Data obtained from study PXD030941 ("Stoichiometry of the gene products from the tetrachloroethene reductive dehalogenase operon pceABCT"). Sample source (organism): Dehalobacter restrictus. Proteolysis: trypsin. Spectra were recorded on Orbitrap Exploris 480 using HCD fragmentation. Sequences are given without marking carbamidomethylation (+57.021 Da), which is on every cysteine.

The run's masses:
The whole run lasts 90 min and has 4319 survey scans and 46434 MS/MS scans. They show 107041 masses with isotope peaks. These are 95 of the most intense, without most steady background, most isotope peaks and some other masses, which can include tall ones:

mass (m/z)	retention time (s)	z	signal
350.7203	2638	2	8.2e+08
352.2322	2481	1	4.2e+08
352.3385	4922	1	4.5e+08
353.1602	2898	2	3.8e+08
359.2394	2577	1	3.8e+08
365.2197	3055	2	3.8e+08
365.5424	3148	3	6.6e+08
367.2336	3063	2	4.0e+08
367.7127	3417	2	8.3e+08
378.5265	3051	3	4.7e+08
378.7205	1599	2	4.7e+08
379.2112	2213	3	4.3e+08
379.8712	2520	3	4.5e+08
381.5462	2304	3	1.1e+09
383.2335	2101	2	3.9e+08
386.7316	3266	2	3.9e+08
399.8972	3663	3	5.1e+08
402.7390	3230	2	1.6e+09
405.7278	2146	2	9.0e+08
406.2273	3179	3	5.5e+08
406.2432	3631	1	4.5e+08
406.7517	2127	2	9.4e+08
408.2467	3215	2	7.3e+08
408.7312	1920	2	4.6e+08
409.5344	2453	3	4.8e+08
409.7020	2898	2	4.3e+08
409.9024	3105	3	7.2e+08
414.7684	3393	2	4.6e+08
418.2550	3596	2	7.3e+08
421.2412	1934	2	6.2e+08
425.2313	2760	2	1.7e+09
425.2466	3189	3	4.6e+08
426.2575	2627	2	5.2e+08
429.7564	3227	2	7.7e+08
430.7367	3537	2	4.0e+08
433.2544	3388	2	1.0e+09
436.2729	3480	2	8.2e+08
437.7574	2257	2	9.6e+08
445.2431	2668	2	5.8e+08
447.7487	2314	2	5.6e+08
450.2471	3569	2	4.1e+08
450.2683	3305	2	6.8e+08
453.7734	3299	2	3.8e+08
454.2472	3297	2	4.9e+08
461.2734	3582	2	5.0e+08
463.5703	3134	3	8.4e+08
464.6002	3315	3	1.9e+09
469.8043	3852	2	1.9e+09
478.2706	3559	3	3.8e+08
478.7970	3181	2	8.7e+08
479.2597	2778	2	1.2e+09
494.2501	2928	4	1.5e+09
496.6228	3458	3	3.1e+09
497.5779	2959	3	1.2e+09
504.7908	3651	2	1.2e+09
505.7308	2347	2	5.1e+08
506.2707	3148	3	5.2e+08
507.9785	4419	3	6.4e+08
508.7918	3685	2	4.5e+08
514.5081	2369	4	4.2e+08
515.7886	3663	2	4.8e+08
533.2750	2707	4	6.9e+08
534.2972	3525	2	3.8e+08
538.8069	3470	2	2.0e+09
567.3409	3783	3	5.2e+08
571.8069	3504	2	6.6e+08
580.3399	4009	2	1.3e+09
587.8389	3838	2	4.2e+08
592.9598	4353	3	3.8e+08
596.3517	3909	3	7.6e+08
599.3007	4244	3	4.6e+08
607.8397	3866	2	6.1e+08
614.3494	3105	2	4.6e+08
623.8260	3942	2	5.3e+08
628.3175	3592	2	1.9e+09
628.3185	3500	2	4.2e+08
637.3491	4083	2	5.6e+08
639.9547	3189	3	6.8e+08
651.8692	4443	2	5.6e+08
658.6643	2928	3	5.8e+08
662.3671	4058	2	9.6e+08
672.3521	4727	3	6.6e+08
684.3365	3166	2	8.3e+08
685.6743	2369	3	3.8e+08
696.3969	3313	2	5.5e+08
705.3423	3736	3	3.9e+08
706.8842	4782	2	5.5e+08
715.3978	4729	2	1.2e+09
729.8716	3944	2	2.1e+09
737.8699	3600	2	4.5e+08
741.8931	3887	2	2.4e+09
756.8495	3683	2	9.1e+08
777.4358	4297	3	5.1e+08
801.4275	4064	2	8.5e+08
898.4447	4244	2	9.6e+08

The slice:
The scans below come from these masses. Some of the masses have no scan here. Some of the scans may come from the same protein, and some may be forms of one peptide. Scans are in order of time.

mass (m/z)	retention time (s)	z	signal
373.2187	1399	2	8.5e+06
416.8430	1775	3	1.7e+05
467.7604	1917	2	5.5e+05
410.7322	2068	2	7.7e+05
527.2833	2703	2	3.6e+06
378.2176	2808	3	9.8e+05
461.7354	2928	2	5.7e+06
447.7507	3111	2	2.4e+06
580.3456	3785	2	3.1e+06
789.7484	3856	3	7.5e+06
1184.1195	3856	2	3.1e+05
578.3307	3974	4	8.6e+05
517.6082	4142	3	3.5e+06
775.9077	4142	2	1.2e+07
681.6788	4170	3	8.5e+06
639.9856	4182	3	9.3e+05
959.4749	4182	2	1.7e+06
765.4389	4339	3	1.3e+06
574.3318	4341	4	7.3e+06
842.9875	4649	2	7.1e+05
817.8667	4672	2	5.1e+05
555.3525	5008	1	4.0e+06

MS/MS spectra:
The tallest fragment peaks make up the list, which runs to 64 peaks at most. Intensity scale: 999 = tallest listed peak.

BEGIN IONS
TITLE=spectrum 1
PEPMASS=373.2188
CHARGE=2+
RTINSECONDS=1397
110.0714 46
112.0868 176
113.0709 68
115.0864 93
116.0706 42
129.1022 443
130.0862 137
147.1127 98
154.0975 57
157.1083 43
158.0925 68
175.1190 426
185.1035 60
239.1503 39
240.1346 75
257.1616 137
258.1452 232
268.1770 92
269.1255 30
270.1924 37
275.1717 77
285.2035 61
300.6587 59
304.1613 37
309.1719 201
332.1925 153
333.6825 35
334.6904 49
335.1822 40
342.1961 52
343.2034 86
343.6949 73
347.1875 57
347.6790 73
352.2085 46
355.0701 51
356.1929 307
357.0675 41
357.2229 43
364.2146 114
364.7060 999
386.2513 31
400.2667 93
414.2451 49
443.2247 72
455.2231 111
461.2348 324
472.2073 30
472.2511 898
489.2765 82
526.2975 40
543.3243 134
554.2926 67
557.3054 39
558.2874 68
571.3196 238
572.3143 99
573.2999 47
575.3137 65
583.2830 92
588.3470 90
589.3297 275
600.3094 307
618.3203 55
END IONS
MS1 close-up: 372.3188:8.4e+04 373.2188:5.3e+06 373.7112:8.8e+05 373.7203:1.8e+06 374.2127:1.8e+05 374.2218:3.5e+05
Possible identities: no reliable match

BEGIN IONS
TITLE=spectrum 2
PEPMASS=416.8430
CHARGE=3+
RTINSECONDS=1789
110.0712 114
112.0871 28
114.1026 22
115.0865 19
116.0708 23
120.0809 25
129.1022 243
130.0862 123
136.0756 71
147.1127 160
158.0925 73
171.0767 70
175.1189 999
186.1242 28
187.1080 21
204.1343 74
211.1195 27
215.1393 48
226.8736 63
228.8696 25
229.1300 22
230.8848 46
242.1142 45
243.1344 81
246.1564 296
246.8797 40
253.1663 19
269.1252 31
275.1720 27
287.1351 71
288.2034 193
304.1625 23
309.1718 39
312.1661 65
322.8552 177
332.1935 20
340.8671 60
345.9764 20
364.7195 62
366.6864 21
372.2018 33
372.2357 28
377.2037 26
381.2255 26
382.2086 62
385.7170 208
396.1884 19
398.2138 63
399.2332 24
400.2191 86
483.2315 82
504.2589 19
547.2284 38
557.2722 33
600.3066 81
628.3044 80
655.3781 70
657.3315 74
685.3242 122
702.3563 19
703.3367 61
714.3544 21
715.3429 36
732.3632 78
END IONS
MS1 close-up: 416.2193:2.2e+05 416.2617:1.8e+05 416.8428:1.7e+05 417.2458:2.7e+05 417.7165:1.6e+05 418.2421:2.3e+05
Possible identities: no reliable match

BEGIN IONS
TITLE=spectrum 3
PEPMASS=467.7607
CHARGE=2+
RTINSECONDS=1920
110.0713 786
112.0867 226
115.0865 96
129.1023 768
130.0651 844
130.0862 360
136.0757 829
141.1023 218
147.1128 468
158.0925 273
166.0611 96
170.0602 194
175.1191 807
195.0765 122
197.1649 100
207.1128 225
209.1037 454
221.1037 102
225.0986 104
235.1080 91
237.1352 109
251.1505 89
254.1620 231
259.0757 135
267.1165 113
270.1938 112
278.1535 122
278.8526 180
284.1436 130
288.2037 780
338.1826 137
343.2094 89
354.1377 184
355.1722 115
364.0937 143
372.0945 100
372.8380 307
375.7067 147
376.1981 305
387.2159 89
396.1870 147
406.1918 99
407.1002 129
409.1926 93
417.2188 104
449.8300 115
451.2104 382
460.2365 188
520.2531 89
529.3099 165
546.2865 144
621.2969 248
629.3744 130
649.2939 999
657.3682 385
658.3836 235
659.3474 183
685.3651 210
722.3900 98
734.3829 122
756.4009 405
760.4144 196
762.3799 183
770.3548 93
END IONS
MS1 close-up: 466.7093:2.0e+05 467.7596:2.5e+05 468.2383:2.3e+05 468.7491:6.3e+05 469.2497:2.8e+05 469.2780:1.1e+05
Possible identities:
1) RTLGTQMK (50%)
From: Multifunctional fusion protein (carB, A0A857DGW7), if the peptide is right
Annotated peaks:
112.09 → imm. R-NH3
129.10 → y1-H2O
130.09 → y1-NH3
147.11 → y1
278.15 → y2
529.31 → b5
629.37 → a6
657.37 → b6
659.35 → y6-H2O
760.41 → y7-H2O

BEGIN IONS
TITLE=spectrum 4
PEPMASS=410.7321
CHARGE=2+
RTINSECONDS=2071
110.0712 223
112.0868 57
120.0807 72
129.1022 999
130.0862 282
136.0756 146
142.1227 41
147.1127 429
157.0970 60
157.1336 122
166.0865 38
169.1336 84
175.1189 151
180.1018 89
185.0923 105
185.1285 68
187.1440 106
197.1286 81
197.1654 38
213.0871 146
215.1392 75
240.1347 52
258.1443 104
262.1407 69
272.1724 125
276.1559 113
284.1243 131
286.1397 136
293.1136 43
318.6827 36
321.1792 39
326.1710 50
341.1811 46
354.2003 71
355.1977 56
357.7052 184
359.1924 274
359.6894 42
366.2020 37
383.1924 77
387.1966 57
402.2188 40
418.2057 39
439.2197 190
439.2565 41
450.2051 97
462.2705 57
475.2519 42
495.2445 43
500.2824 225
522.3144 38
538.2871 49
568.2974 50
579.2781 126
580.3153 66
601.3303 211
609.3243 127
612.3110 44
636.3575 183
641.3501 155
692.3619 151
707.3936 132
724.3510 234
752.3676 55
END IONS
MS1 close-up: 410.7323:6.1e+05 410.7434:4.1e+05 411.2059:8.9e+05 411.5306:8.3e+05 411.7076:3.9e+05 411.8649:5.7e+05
Possible identities:
1) KLGYPDK (99%)
From: Multifunctional fusion protein (carB, A0A857DGW7)
Annotated peaks:
129.10 → y1-H2O
130.09 → y1-NH3
136.08 → imm. Y
147.11 → y1
262.14 → y2
341.18 → y3-H2O
359.19 → y3
402.22 → prec-NH3++
462.27 → b4
579.28 → y5
692.36 → y6

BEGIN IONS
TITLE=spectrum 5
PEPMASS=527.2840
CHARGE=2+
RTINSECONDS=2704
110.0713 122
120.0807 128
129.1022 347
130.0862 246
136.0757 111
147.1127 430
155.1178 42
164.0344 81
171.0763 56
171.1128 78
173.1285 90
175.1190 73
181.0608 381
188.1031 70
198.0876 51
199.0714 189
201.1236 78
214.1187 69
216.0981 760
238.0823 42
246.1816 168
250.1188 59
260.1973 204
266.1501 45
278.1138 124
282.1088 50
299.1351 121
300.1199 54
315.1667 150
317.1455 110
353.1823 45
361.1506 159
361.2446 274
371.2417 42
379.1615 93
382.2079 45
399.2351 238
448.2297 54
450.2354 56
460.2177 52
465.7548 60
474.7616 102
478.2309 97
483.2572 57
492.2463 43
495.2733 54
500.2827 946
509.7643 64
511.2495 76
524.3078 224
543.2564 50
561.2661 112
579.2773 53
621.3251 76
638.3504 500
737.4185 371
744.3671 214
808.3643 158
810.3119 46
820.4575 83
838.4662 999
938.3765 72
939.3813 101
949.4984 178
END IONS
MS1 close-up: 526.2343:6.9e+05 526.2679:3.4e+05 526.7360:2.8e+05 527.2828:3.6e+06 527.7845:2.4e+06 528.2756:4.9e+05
Possible identities: unidentified

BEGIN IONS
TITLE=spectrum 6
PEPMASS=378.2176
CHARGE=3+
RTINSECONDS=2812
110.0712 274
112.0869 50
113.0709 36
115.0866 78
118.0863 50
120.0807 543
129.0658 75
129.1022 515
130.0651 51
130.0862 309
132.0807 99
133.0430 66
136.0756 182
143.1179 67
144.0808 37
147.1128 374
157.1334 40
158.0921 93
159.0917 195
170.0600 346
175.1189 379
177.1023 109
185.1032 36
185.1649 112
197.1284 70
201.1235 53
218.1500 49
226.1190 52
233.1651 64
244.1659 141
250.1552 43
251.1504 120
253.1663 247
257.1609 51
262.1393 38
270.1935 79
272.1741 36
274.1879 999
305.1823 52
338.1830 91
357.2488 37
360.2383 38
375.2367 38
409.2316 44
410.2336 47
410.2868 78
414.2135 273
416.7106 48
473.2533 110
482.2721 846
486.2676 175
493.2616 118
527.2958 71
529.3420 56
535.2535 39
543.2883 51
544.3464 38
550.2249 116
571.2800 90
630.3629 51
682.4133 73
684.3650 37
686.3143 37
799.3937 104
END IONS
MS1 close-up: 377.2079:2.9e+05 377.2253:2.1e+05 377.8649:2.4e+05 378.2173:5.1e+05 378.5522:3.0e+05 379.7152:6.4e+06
Possible identities:
1) IHYIISTSAK (90%)
From: Multifunctional fusion protein (carB, A0A857DGW7)
Annotated peaks:
110.07 → imm. H
129.10 → y1-H2O
130.09 → y1-NH3
136.08 → imm. Y
147.11 → y1
201.12 → y2-NH3
218.15 → y2
251.15 → b2
305.18 → y3
414.21 → b3
493.26 → y5
527.30 → b4

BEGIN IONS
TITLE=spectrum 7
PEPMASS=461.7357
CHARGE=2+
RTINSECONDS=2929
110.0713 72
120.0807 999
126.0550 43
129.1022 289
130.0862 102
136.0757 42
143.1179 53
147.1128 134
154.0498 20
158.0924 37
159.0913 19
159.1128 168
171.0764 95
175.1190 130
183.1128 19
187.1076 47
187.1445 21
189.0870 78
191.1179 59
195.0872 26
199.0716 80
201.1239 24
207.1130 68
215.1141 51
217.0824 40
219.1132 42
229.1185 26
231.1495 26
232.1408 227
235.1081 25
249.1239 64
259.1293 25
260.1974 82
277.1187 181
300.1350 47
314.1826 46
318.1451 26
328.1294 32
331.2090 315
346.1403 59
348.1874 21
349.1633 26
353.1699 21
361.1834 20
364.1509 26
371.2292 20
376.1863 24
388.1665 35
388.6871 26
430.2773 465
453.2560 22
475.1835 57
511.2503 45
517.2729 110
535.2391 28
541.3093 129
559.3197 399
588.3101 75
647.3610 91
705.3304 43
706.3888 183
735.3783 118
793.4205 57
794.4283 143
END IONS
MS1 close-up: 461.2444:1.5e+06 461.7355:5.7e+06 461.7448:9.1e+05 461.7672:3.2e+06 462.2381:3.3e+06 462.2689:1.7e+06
Possible identities:
1) ESFEVVGR (99%)
From: CBS domain-containing protein (GQ588_03360, A0A857DGV8)
Annotated peaks:
120.08 → imm. F
158.09 → y1-NH3
175.12 → y1
189.09 → a2
199.07 → b2-H2O
201.12 → int(EV-CO)
207.11 → int(SF-CO)
215.11 → y2-NH3
217.08 → b2
229.12 → int(EV)
232.14 → y2
235.11 → int(SF)
249.12 → int(FE-CO)
277.12 → int(FE)
314.18 → y3-NH3
331.21 → y3
346.14 → b3-H2O
364.15 → b3
376.19 → int(FEV)
430.28 → y4
475.18 → b4-H2O
541.31 → y5-H2O
559.32 → y5
706.39 → y6
793.42 → y7

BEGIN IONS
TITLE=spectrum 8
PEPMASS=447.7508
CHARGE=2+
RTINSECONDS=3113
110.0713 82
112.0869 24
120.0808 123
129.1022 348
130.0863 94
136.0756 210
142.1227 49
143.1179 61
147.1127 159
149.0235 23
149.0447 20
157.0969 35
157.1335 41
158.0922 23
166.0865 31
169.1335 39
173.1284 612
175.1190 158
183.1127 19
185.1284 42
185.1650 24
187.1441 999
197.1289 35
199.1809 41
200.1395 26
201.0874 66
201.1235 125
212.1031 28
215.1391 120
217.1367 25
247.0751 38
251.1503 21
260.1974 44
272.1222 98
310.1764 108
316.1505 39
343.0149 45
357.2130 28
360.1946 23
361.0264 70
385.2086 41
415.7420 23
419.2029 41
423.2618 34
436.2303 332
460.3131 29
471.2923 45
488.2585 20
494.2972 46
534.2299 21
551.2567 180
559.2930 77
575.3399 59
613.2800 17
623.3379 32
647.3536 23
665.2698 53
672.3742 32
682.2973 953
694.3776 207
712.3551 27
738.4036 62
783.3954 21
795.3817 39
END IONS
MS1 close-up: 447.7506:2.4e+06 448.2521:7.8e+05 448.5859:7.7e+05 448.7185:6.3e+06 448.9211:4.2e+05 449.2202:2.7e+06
Possible identities:
1) SLAEALYK (95%)
From: Multifunctional fusion protein (carB, A0A857DGW7)
Annotated peaks:
129.10 → y1-H2O
130.09 → y1-NH3
136.08 → imm. Y
147.11 → y1
173.13 → a2
183.11 → b2-H2O
201.12 → b2
272.12 → int(AEA)
310.18 → y2
385.21 → int(LAEA)
423.26 → y3
494.30 → y4
623.34 → y5
694.38 → y6

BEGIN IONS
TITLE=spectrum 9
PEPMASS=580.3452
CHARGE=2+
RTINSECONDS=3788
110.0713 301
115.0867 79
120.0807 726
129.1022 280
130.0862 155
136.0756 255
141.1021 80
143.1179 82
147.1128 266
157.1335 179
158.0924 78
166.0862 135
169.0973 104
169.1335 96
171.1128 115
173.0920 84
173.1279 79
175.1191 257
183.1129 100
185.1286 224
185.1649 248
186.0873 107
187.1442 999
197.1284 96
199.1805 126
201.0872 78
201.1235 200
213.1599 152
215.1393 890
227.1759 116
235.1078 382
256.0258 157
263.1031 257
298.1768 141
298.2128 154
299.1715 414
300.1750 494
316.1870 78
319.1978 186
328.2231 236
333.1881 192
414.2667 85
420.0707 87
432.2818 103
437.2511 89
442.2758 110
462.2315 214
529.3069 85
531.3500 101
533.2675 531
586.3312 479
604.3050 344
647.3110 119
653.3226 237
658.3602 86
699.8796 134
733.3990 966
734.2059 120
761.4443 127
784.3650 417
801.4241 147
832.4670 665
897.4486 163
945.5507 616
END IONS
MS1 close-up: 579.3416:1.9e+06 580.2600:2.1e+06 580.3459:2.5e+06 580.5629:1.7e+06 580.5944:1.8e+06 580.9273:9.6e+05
Possible identities:
1) TIIVFGSGPIR (99%)
From: Multifunctional fusion protein (carB, A0A857DGW7)
Annotated peaks:
120.08 → imm. F
158.09 → y1-NH3
175.12 → y1
185.16 → int(IV-CO)
187.14 → a2
197.13 → b2-H2O
199.18 → int(II-CO)
213.16 → int(IV)
215.14 → b2
227.18 → int(II)
328.22 → b3
442.28 → y4
529.31 → y5
586.33 → y6
733.40 → y7
832.47 → y8
945.55 → y9
Likely also present: ALLLSHFPHIGETANLAAEASR (4+, m/z 580.31): b2 185.13, b3 298.21, y3 333.19, y4 462.23, y5 533.27, y6 604.31

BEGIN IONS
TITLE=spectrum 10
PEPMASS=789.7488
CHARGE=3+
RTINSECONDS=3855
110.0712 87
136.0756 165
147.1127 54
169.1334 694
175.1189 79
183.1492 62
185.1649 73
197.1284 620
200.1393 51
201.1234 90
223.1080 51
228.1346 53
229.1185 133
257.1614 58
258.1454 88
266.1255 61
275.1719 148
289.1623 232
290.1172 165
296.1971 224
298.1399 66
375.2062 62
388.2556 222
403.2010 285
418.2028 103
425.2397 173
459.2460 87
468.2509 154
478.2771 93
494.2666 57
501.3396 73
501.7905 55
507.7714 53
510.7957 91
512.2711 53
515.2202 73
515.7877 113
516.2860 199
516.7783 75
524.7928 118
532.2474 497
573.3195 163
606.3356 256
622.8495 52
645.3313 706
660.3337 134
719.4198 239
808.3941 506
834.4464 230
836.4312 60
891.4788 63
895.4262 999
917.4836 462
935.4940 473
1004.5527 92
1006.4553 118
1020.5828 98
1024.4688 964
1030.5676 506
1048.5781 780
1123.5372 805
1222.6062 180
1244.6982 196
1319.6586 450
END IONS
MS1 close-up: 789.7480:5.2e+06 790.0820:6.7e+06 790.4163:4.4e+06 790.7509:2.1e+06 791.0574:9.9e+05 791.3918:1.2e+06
Possible identities:
1) LVQHQIDTLPVVESYINEGGR (99%)
From: CBS domain-containing protein (GQ588_03360, A0A857DGV8)
Annotated peaks:
110.07 → imm. H
136.08 → imm. Y
169.13 → int(PV-CO)
175.12 → y1
185.16 → a2
197.13 → int(PV)
200.14 → int(VQ-CO)
201.12 → int(ID-CO)
228.13 → int(VQ)
229.12 → int(ID)
266.13 → int(QH)
289.16 → y3
296.20 → int(PVV)
418.20 → y4
425.24 → int(PVVE)
459.25 → b8-H2O++
468.25 → b8++
478.28 → b4
512.27 → int(PVVES)
515.22 → y5-NH3
515.79 → b9-H2O++
524.79 → b9++
532.25 → y5
573.32 → b10++
606.34 → b5
622.85 → b11++
645.33 → y6
660.33 → y12++
719.42 → b6
808.39 → y7
834.45 → b7
895.43 → y8
917.48 → b8-H2O
935.49 → b8
1006.46 → y9-H2O
1020.58 → a9
1024.47 → y9
1030.57 → b9-H2O
1048.58 → b9
1123.54 → y10
1222.61 → y11
1244.70 → b11
1319.66 → y12

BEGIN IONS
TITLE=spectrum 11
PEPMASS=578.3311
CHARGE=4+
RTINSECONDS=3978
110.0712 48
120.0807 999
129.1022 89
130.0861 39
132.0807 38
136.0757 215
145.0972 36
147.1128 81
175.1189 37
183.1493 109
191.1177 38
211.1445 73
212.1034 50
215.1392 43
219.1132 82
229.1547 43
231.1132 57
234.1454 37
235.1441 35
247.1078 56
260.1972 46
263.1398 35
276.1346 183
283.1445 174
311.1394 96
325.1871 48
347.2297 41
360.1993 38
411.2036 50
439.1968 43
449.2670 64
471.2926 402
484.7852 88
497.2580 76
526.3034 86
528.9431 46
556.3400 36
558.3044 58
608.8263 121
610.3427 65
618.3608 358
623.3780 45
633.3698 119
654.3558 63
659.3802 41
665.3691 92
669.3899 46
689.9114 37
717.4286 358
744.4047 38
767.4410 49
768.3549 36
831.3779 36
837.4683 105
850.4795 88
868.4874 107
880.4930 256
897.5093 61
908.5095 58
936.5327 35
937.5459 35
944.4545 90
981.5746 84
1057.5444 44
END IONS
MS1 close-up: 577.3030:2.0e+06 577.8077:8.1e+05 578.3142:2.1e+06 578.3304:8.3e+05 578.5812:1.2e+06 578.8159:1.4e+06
Possible identities:
1) ATLRPDLTILTM(+15.99)AGVLEARPR (90%)
From: CBS domain-containing protein (GQ588_03360, A0A857DGV8)
Annotated peaks:
145.10 → a2
175.12 → y1
449.27 → y8++
484.79 → y9++
526.30 → y10-CH4SO++
558.30 → y10++
608.83 → y11++
610.34 → y5-H2O
633.37 → y12-CH4SO++
654.36 → b6
665.37 → y12++
767.44 → b7
850.48 → b8-H2O
868.49 → b8
880.49 → y8-NH3
981.57 → b9
Likely also present: GAFYVFPNIK (2+, m/z 578.31): y1 147.11, y2 260.20, b3 276.13, b4 439.20, y4 471.29, y5 618.36, y6 717.43

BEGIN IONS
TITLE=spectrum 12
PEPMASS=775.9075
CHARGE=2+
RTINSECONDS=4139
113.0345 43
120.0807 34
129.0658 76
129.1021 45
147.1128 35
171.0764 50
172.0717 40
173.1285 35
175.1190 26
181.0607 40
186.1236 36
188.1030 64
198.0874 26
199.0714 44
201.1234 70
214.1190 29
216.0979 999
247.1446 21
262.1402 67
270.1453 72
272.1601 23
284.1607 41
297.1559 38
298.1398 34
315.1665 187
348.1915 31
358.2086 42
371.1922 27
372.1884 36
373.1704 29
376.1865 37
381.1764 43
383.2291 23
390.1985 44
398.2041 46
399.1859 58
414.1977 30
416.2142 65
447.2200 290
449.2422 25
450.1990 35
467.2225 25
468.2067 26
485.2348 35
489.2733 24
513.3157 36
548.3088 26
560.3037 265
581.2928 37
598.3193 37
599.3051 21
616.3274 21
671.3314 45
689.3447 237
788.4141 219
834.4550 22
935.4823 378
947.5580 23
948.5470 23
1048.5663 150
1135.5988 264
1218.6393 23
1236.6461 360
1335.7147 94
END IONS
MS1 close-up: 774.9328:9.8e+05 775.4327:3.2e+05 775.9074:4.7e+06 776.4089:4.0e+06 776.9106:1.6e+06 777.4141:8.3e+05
Possible identities:
1) TNVTSLFVELGQDK (99%)
From: CBS domain-containing protein (GQ588_03360, A0A857DGV8)
Annotated peaks:
120.08 → imm. F
129.10 → y1-H2O
147.11 → y1
173.13 → int(VT-CO)
186.12 → int(NV-CO)
188.10 → a2
198.09 → b2-H2O
199.07 → b2-NH3
201.12 → int(VT)
214.12 → int(NV)
216.10 → b2
247.14 → int(FV)
262.14 → y2
297.16 → b3-H2O
298.14 → b3-NH3
315.17 → b3
348.19 → int(SLF)
372.19 → y3-H2O
373.17 → y3-NH3
376.19 → int(FVE)
390.20 → y3
398.20 → b4-H2O
399.19 → b4-NH3
414.20 → int(LGQD)
416.21 → b4
447.22 → y4
449.24 → int(TSLF)
485.23 → b5-H2O
489.27 → int(LFVE)
560.30 → y5
598.32 → b6-H2O
599.31 → b6-NH3
616.33 → b6
671.33 → y6-H2O
689.34 → y6
788.41 → y7
935.48 → y8
1048.57 → y9
1135.60 → y10
1218.64 → y11-H2O
1236.65 → y11
1335.71 → y12

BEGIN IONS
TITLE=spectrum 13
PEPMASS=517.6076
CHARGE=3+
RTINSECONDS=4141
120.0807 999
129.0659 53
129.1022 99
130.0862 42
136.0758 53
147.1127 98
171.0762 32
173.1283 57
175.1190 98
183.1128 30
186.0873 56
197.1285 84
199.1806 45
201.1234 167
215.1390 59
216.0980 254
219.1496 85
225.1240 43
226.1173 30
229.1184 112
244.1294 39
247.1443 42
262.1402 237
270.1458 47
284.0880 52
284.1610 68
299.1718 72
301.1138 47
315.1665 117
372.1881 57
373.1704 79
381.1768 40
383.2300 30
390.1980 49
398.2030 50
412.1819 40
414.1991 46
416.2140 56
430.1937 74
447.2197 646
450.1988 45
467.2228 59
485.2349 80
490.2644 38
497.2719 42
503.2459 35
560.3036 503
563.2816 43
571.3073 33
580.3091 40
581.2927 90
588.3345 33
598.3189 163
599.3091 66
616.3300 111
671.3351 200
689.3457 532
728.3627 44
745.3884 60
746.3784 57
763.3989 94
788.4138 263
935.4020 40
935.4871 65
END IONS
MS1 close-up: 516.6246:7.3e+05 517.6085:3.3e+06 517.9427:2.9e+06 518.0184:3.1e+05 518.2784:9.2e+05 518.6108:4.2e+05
Same neutral mass as scan 12, at another charge and at about the same time. Shared peaks include scan 12's y1, y2, y3, y4, y5, y6, y7 and y8.
Possible identities:
1) TNVTSLFVELGQDK (99%)
From: CBS domain-containing protein (GQ588_03360, A0A857DGV8)
Annotated peaks:
120.08 → imm. F
129.10 → y1-H2O
130.09 → y1-NH3
147.11 → y1
173.13 → int(VT-CO)
183.11 → int(VT-H2O)
186.09 → int(GQ)
201.12 → int(VT)
216.10 → b2
219.15 → int(FV-CO)
229.12 → int(VE)
244.13 → y2-H2O
247.14 → int(FV)
262.14 → y2
299.17 → int(LGQ)
301.11 → int(GQD)
315.17 → b3
372.19 → y3-H2O
373.17 → y3-NH3
390.20 → y3
398.20 → b4-H2O
414.20 → int(LGQD)
416.21 → b4
430.19 → y4-NH3
447.22 → y4
485.23 → b5-H2O
503.25 → b5
560.30 → y5
588.33 → a6
598.32 → b6-H2O
599.31 → b6-NH3
616.33 → b6
671.34 → y6-H2O
689.35 → y6
745.39 → b7-H2O
746.38 → b7-NH3
763.40 → b7
788.41 → y7
935.49 → y8

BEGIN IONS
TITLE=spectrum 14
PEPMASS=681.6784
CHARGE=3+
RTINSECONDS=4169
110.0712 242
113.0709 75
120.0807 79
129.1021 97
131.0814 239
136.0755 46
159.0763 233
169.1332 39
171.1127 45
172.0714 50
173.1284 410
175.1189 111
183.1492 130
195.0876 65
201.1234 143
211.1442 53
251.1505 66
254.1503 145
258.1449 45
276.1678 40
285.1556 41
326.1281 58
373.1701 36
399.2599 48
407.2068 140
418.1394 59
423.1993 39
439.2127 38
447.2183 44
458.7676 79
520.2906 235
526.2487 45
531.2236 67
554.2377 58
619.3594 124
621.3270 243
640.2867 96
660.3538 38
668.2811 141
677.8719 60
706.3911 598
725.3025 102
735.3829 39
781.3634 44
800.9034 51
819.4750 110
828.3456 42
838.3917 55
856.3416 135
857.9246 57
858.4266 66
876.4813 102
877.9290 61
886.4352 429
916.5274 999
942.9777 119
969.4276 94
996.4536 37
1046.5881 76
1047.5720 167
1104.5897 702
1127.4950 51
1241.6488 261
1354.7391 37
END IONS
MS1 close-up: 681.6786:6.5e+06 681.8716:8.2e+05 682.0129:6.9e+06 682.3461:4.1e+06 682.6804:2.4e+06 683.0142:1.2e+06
Possible identities:
1) ASLGNMDLHGMPISVIMTR (99%)
From: CBS domain-containing protein (GQ588_03360, A0A857DGV8)
Annotated peaks:
110.07 → imm. H
131.08 → a2
159.08 → b2
171.11 → int(LG)
172.07 → int(GN)
173.13 → int(SL-CO)
175.12 → y1
183.15 → int(PI-CO)
195.09 → int(HG)
201.12 → int(SL)
211.14 → int(PI)
251.15 → int(LH)
254.15 → b3-H2O
258.14 → int(SLG)
276.17 → y2
285.16 → int(LGN)
326.13 → int(HGM)
407.21 → y3
418.14 → int(GNMD)
423.20 → int(DLHG)
439.21 → int(LHGM)
458.77 → y8++
520.29 → y4
619.36 → y5
621.33 → y11++
677.87 → y12++
706.39 → y6
735.38 → y13++
800.90 → y14++
819.48 → y7
857.92 → y15++
858.43 → y15++ isotope
877.93 → y16-NH3++
886.44 → y16++
916.53 → y8
942.98 → y17++
996.45 → b10
1047.57 → y9
1104.59 → y10
1127.50 → b11
1241.65 → y11
1354.74 → y12

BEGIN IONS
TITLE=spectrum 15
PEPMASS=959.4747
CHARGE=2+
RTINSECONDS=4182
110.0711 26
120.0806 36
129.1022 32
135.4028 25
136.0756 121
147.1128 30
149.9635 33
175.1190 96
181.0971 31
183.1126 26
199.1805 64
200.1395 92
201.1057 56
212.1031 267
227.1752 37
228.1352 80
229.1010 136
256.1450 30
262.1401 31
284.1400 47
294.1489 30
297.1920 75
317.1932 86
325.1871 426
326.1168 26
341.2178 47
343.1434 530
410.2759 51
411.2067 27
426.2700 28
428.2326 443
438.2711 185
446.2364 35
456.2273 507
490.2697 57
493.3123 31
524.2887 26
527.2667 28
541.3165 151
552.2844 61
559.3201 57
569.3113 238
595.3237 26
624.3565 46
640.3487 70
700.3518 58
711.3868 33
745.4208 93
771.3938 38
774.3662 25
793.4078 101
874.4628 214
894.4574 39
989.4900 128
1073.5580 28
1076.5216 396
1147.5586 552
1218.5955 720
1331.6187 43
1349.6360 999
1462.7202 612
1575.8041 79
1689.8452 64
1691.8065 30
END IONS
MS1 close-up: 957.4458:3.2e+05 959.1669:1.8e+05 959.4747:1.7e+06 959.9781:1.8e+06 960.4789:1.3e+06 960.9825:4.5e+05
Possible identities:
1) MPNIIMAASDESVLEAAR (99%)
From: CBS domain-containing protein (GQ588_03360, A0A857DGV8)
Annotated peaks:
175.12 → y1
199.18 → int(II-CO)
200.14 → int(NI-CO)
201.11 → a2
212.10 → int(PN)
227.18 → int(II)
228.14 → int(NI)
229.10 → b2
317.19 → y3
325.19 → int(PNI)
326.12 → b3-NH3
341.22 → int(NII)
343.14 → b3
428.23 → a4
438.27 → int(PNII)
446.24 → y4
456.23 → b4
541.32 → a5
552.28 → b5-NH3
559.32 → y5
569.31 → b5
640.35 → int(PNIIMA)
700.35 → b6
745.42 → y7
771.39 → b7
874.46 → y8
989.49 → y9
1076.52 → y10
1147.56 → y11
1218.60 → y12
1331.62 → y13-H2O
1349.64 → y13
1462.72 → y14
1575.80 → y15
1689.85 → y16

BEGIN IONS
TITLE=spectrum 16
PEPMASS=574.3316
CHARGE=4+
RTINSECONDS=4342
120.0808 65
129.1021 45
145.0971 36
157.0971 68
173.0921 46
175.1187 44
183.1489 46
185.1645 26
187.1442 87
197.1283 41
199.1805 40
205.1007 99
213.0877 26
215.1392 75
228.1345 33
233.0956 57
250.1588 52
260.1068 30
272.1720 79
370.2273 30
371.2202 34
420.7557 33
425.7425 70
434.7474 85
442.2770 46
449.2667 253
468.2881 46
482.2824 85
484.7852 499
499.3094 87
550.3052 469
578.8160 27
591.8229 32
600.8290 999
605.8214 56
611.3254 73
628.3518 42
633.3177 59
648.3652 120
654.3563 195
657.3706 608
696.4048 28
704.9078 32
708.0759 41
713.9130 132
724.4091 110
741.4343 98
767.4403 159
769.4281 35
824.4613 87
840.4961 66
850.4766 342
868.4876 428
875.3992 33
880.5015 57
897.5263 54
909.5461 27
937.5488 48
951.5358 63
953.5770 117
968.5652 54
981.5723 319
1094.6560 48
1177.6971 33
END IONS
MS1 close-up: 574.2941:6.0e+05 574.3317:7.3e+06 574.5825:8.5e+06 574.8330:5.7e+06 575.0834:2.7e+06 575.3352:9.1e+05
Compared with scan 11, the neutral mass is about 16.00 Da lighter. The peaks in common include that scan's b6, b7, b8, b9, y1, y8++ and y9++. Moved by the same mass, divided by the ion's charge: scan 11's y10++ to 550.31, y11++ to 600.83, y12++ to 657.37.
Possible identities:
1) ATLRPDLTILTMAGVLEARPR (99%)
From: CBS domain-containing protein (GQ588_03360, A0A857DGV8)
Annotated peaks:
129.10 → int(GV-CO)
145.10 → a2
157.10 → int(GV)
173.09 → b2
175.12 → y1
187.14 → int(TL-CO)
197.13 → int(TL-H2O)
205.10 → int(TM-CO)
213.09 → int(PD)
215.14 → int(TL)
228.13 → int(AGV)
233.10 → int(TM)
250.16 → y4++
260.11 → int(MAG)
272.17 → y2
371.22 → y6++
420.76 → y7++
425.74 → b8-H2O++
434.75 → b8++
442.28 → b4
449.27 → y8++
482.28 → y4-NH3
484.79 → y9++
499.31 → y4
550.31 → y10++
591.82 → y11-H2O++
600.83 → y11++
611.33 → y5-NH3
628.35 → y5
648.37 → y12-H2O++
654.36 → b6
657.37 → y12++
704.91 → y13-H2O++
708.08 → y19+++
713.91 → y13++
724.41 → y6-NH3
741.43 → y6
767.44 → b7
840.50 → y7
850.48 → b8-H2O
868.49 → b8
880.50 → y8-NH3
897.53 → y8
951.54 → y9-NH3
953.58 → a9
968.57 → y9
981.57 → b9
1094.66 → b10
1177.70 → b11-H2O

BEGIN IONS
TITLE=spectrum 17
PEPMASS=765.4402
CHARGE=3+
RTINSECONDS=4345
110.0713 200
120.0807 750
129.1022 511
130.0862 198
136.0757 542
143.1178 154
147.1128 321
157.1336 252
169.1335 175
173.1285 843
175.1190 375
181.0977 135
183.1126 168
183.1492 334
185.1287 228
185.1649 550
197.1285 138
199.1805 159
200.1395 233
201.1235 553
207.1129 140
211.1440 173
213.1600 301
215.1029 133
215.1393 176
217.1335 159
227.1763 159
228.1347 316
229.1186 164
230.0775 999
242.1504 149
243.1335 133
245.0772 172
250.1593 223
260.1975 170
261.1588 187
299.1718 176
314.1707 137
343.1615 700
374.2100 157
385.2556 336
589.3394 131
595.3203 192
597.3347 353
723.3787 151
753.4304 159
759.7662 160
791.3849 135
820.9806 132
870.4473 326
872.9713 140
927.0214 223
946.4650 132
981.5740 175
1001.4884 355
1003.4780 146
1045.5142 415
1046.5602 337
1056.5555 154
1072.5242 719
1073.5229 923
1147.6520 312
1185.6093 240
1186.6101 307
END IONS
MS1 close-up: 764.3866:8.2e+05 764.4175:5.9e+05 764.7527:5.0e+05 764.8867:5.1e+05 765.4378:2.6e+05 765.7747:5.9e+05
Same neutral mass as scan 16, in a different charge state and at about the same time. Shared peaks include scan 16's b9, y1 and y4++.
Possible identities:
1) ATLRPDLTILTMAGVLEARPR (90%)
From: CBS domain-containing protein (GQ588_03360, A0A857DGV8)
Annotated peaks:
175.12 → y1
250.16 → y4++
759.77 → prec-NH3+++
820.98 → y15++
927.02 → y17++
981.57 → b9
1147.65 → prec++
Likely also present: DNLIAMFQGTVYR (2+, m/z 764.39): b2 230.08, b3 343.16, y5 595.32, y6 723.38, y7 870.45, y8 1001.49, y9 1072.52, y10 1185.61

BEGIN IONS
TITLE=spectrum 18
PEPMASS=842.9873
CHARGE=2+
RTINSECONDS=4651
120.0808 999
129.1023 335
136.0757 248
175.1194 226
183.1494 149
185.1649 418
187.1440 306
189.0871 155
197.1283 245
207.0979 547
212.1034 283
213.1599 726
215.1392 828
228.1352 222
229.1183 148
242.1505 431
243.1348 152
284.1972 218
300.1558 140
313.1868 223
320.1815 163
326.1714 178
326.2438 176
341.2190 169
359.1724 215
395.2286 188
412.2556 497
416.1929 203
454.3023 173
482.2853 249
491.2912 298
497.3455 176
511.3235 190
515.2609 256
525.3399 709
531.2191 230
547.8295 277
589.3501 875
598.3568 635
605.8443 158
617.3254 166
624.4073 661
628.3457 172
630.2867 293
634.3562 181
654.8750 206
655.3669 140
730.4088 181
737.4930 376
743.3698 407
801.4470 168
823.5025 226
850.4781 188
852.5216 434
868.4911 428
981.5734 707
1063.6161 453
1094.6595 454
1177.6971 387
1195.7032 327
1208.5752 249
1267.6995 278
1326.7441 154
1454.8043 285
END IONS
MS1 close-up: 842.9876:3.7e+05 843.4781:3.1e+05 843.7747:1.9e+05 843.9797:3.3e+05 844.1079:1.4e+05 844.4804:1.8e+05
Compared with scan 16, the neutral mass is about 609.34 Da lighter. The peaks in common include that scan's b8, b9 and b10.
Possible identities:
1) ATLRPDLTILTMAGVL (85%)
From: CBS domain-containing protein (GQ588_03360, A0A857DGV8)
Annotated peaks:
213.16 → y2-H2O
228.14 → int(AGV)
326.17 → int(PDL)
341.22 → y4-H2O
359.17 → int(MAGV)
482.29 → b9-H2O++
491.29 → b9++
547.83 → b10++
589.35 → b11-H2O++
598.36 → b11++
654.88 → b12-H2O++
655.37 → b12-NH3++
850.48 → b8-H2O
868.49 → b8
981.57 → b9
1094.66 → b10
1177.70 → b11-H2O
1195.70 → b11
1326.74 → b12
1454.80 → b14

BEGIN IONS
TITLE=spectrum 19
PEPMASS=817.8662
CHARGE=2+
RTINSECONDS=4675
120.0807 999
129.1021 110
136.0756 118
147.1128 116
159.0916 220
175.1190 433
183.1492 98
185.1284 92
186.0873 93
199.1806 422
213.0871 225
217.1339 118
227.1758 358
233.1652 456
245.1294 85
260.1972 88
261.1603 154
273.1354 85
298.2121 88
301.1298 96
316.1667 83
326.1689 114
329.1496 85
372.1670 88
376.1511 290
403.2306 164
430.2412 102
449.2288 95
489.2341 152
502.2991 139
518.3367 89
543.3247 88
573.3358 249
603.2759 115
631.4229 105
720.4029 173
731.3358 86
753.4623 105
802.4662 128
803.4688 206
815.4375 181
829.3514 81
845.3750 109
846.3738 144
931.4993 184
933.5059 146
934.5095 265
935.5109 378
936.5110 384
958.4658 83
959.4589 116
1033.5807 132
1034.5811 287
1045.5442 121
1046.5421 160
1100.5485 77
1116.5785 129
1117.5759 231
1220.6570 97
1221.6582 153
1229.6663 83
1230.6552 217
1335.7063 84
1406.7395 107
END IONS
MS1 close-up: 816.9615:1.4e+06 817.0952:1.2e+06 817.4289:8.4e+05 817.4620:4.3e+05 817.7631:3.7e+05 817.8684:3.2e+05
Possible identities: not identified
Seems to contain ions of: M(+15.99)DIINWSADPIDFVSNALSPAR (3+, m/z 816.73): y1 175.12, b3 376.15, y4 430.24, b4 489.23, y5 543.32, y8 815.44

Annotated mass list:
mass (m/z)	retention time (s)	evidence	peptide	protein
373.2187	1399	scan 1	unlabelled	-
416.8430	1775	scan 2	unlabelled	-
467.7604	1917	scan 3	RTLGTQMK (only a guess)	carB, if the peptide is right
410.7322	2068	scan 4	KLGYPDK	carB
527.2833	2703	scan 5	unlabelled	-
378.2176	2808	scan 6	IHYIISTSAK	carB
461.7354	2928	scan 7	ESFEVVGR	CBS domain-containing protein (A0A857DGV8)
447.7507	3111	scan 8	SLAEALYK	carB
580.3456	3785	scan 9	TIIVFGSGPIR	carB
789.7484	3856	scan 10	LVQHQIDTLPVVESYINEGGR	CBS domain-containing protein (A0A857DGV8)
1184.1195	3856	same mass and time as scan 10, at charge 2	LVQHQIDTLPVVESYINEGGR	CBS domain-containing protein (A0A857DGV8)
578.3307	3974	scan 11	ATLRPDLTILTM(+15.99)AGVLEARPR	CBS domain-containing protein (A0A857DGV8)
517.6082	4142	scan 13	TNVTSLFVELGQDK	CBS domain-containing protein (A0A857DGV8)
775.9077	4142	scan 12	TNVTSLFVELGQDK	CBS domain-containing protein (A0A857DGV8)
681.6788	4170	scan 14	ASLGNMDLHGMPISVIMTR	CBS domain-containing protein (A0A857DGV8)
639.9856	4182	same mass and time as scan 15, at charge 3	MPNIIMAASDESVLEAAR	CBS domain-containing protein (A0A857DGV8)
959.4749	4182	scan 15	MPNIIMAASDESVLEAAR	CBS domain-containing protein (A0A857DGV8)
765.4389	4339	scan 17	ATLRPDLTILTMAGVLEARPR	CBS domain-containing protein (A0A857DGV8)
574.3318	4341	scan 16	ATLRPDLTILTMAGVLEARPR	CBS domain-containing protein (A0A857DGV8)
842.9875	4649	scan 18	ATLRPDLTILTMAGVL	CBS domain-containing protein (A0A857DGV8)
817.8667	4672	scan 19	unlabelled	-
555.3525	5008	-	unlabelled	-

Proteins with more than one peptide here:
- Scans 4, 6, 8 and 9: 4 peptides of Multifunctional fusion protein (carB, A0A857DGW7). These scans cover residues 487-493, 559-569, 922-929 and 1010-1019 of its 1355 residues. Scan 3 may belong here too.
- Scans 7, 10, 11, 12, 13, 14, 15, 16, 17 and 18: 7 peptides of CBS domain-containing protein (GQ588_03360, A0A857DGV8). These scans cover residues 34-54, 129-165, 167-195 and 199-212 of its 220 residues.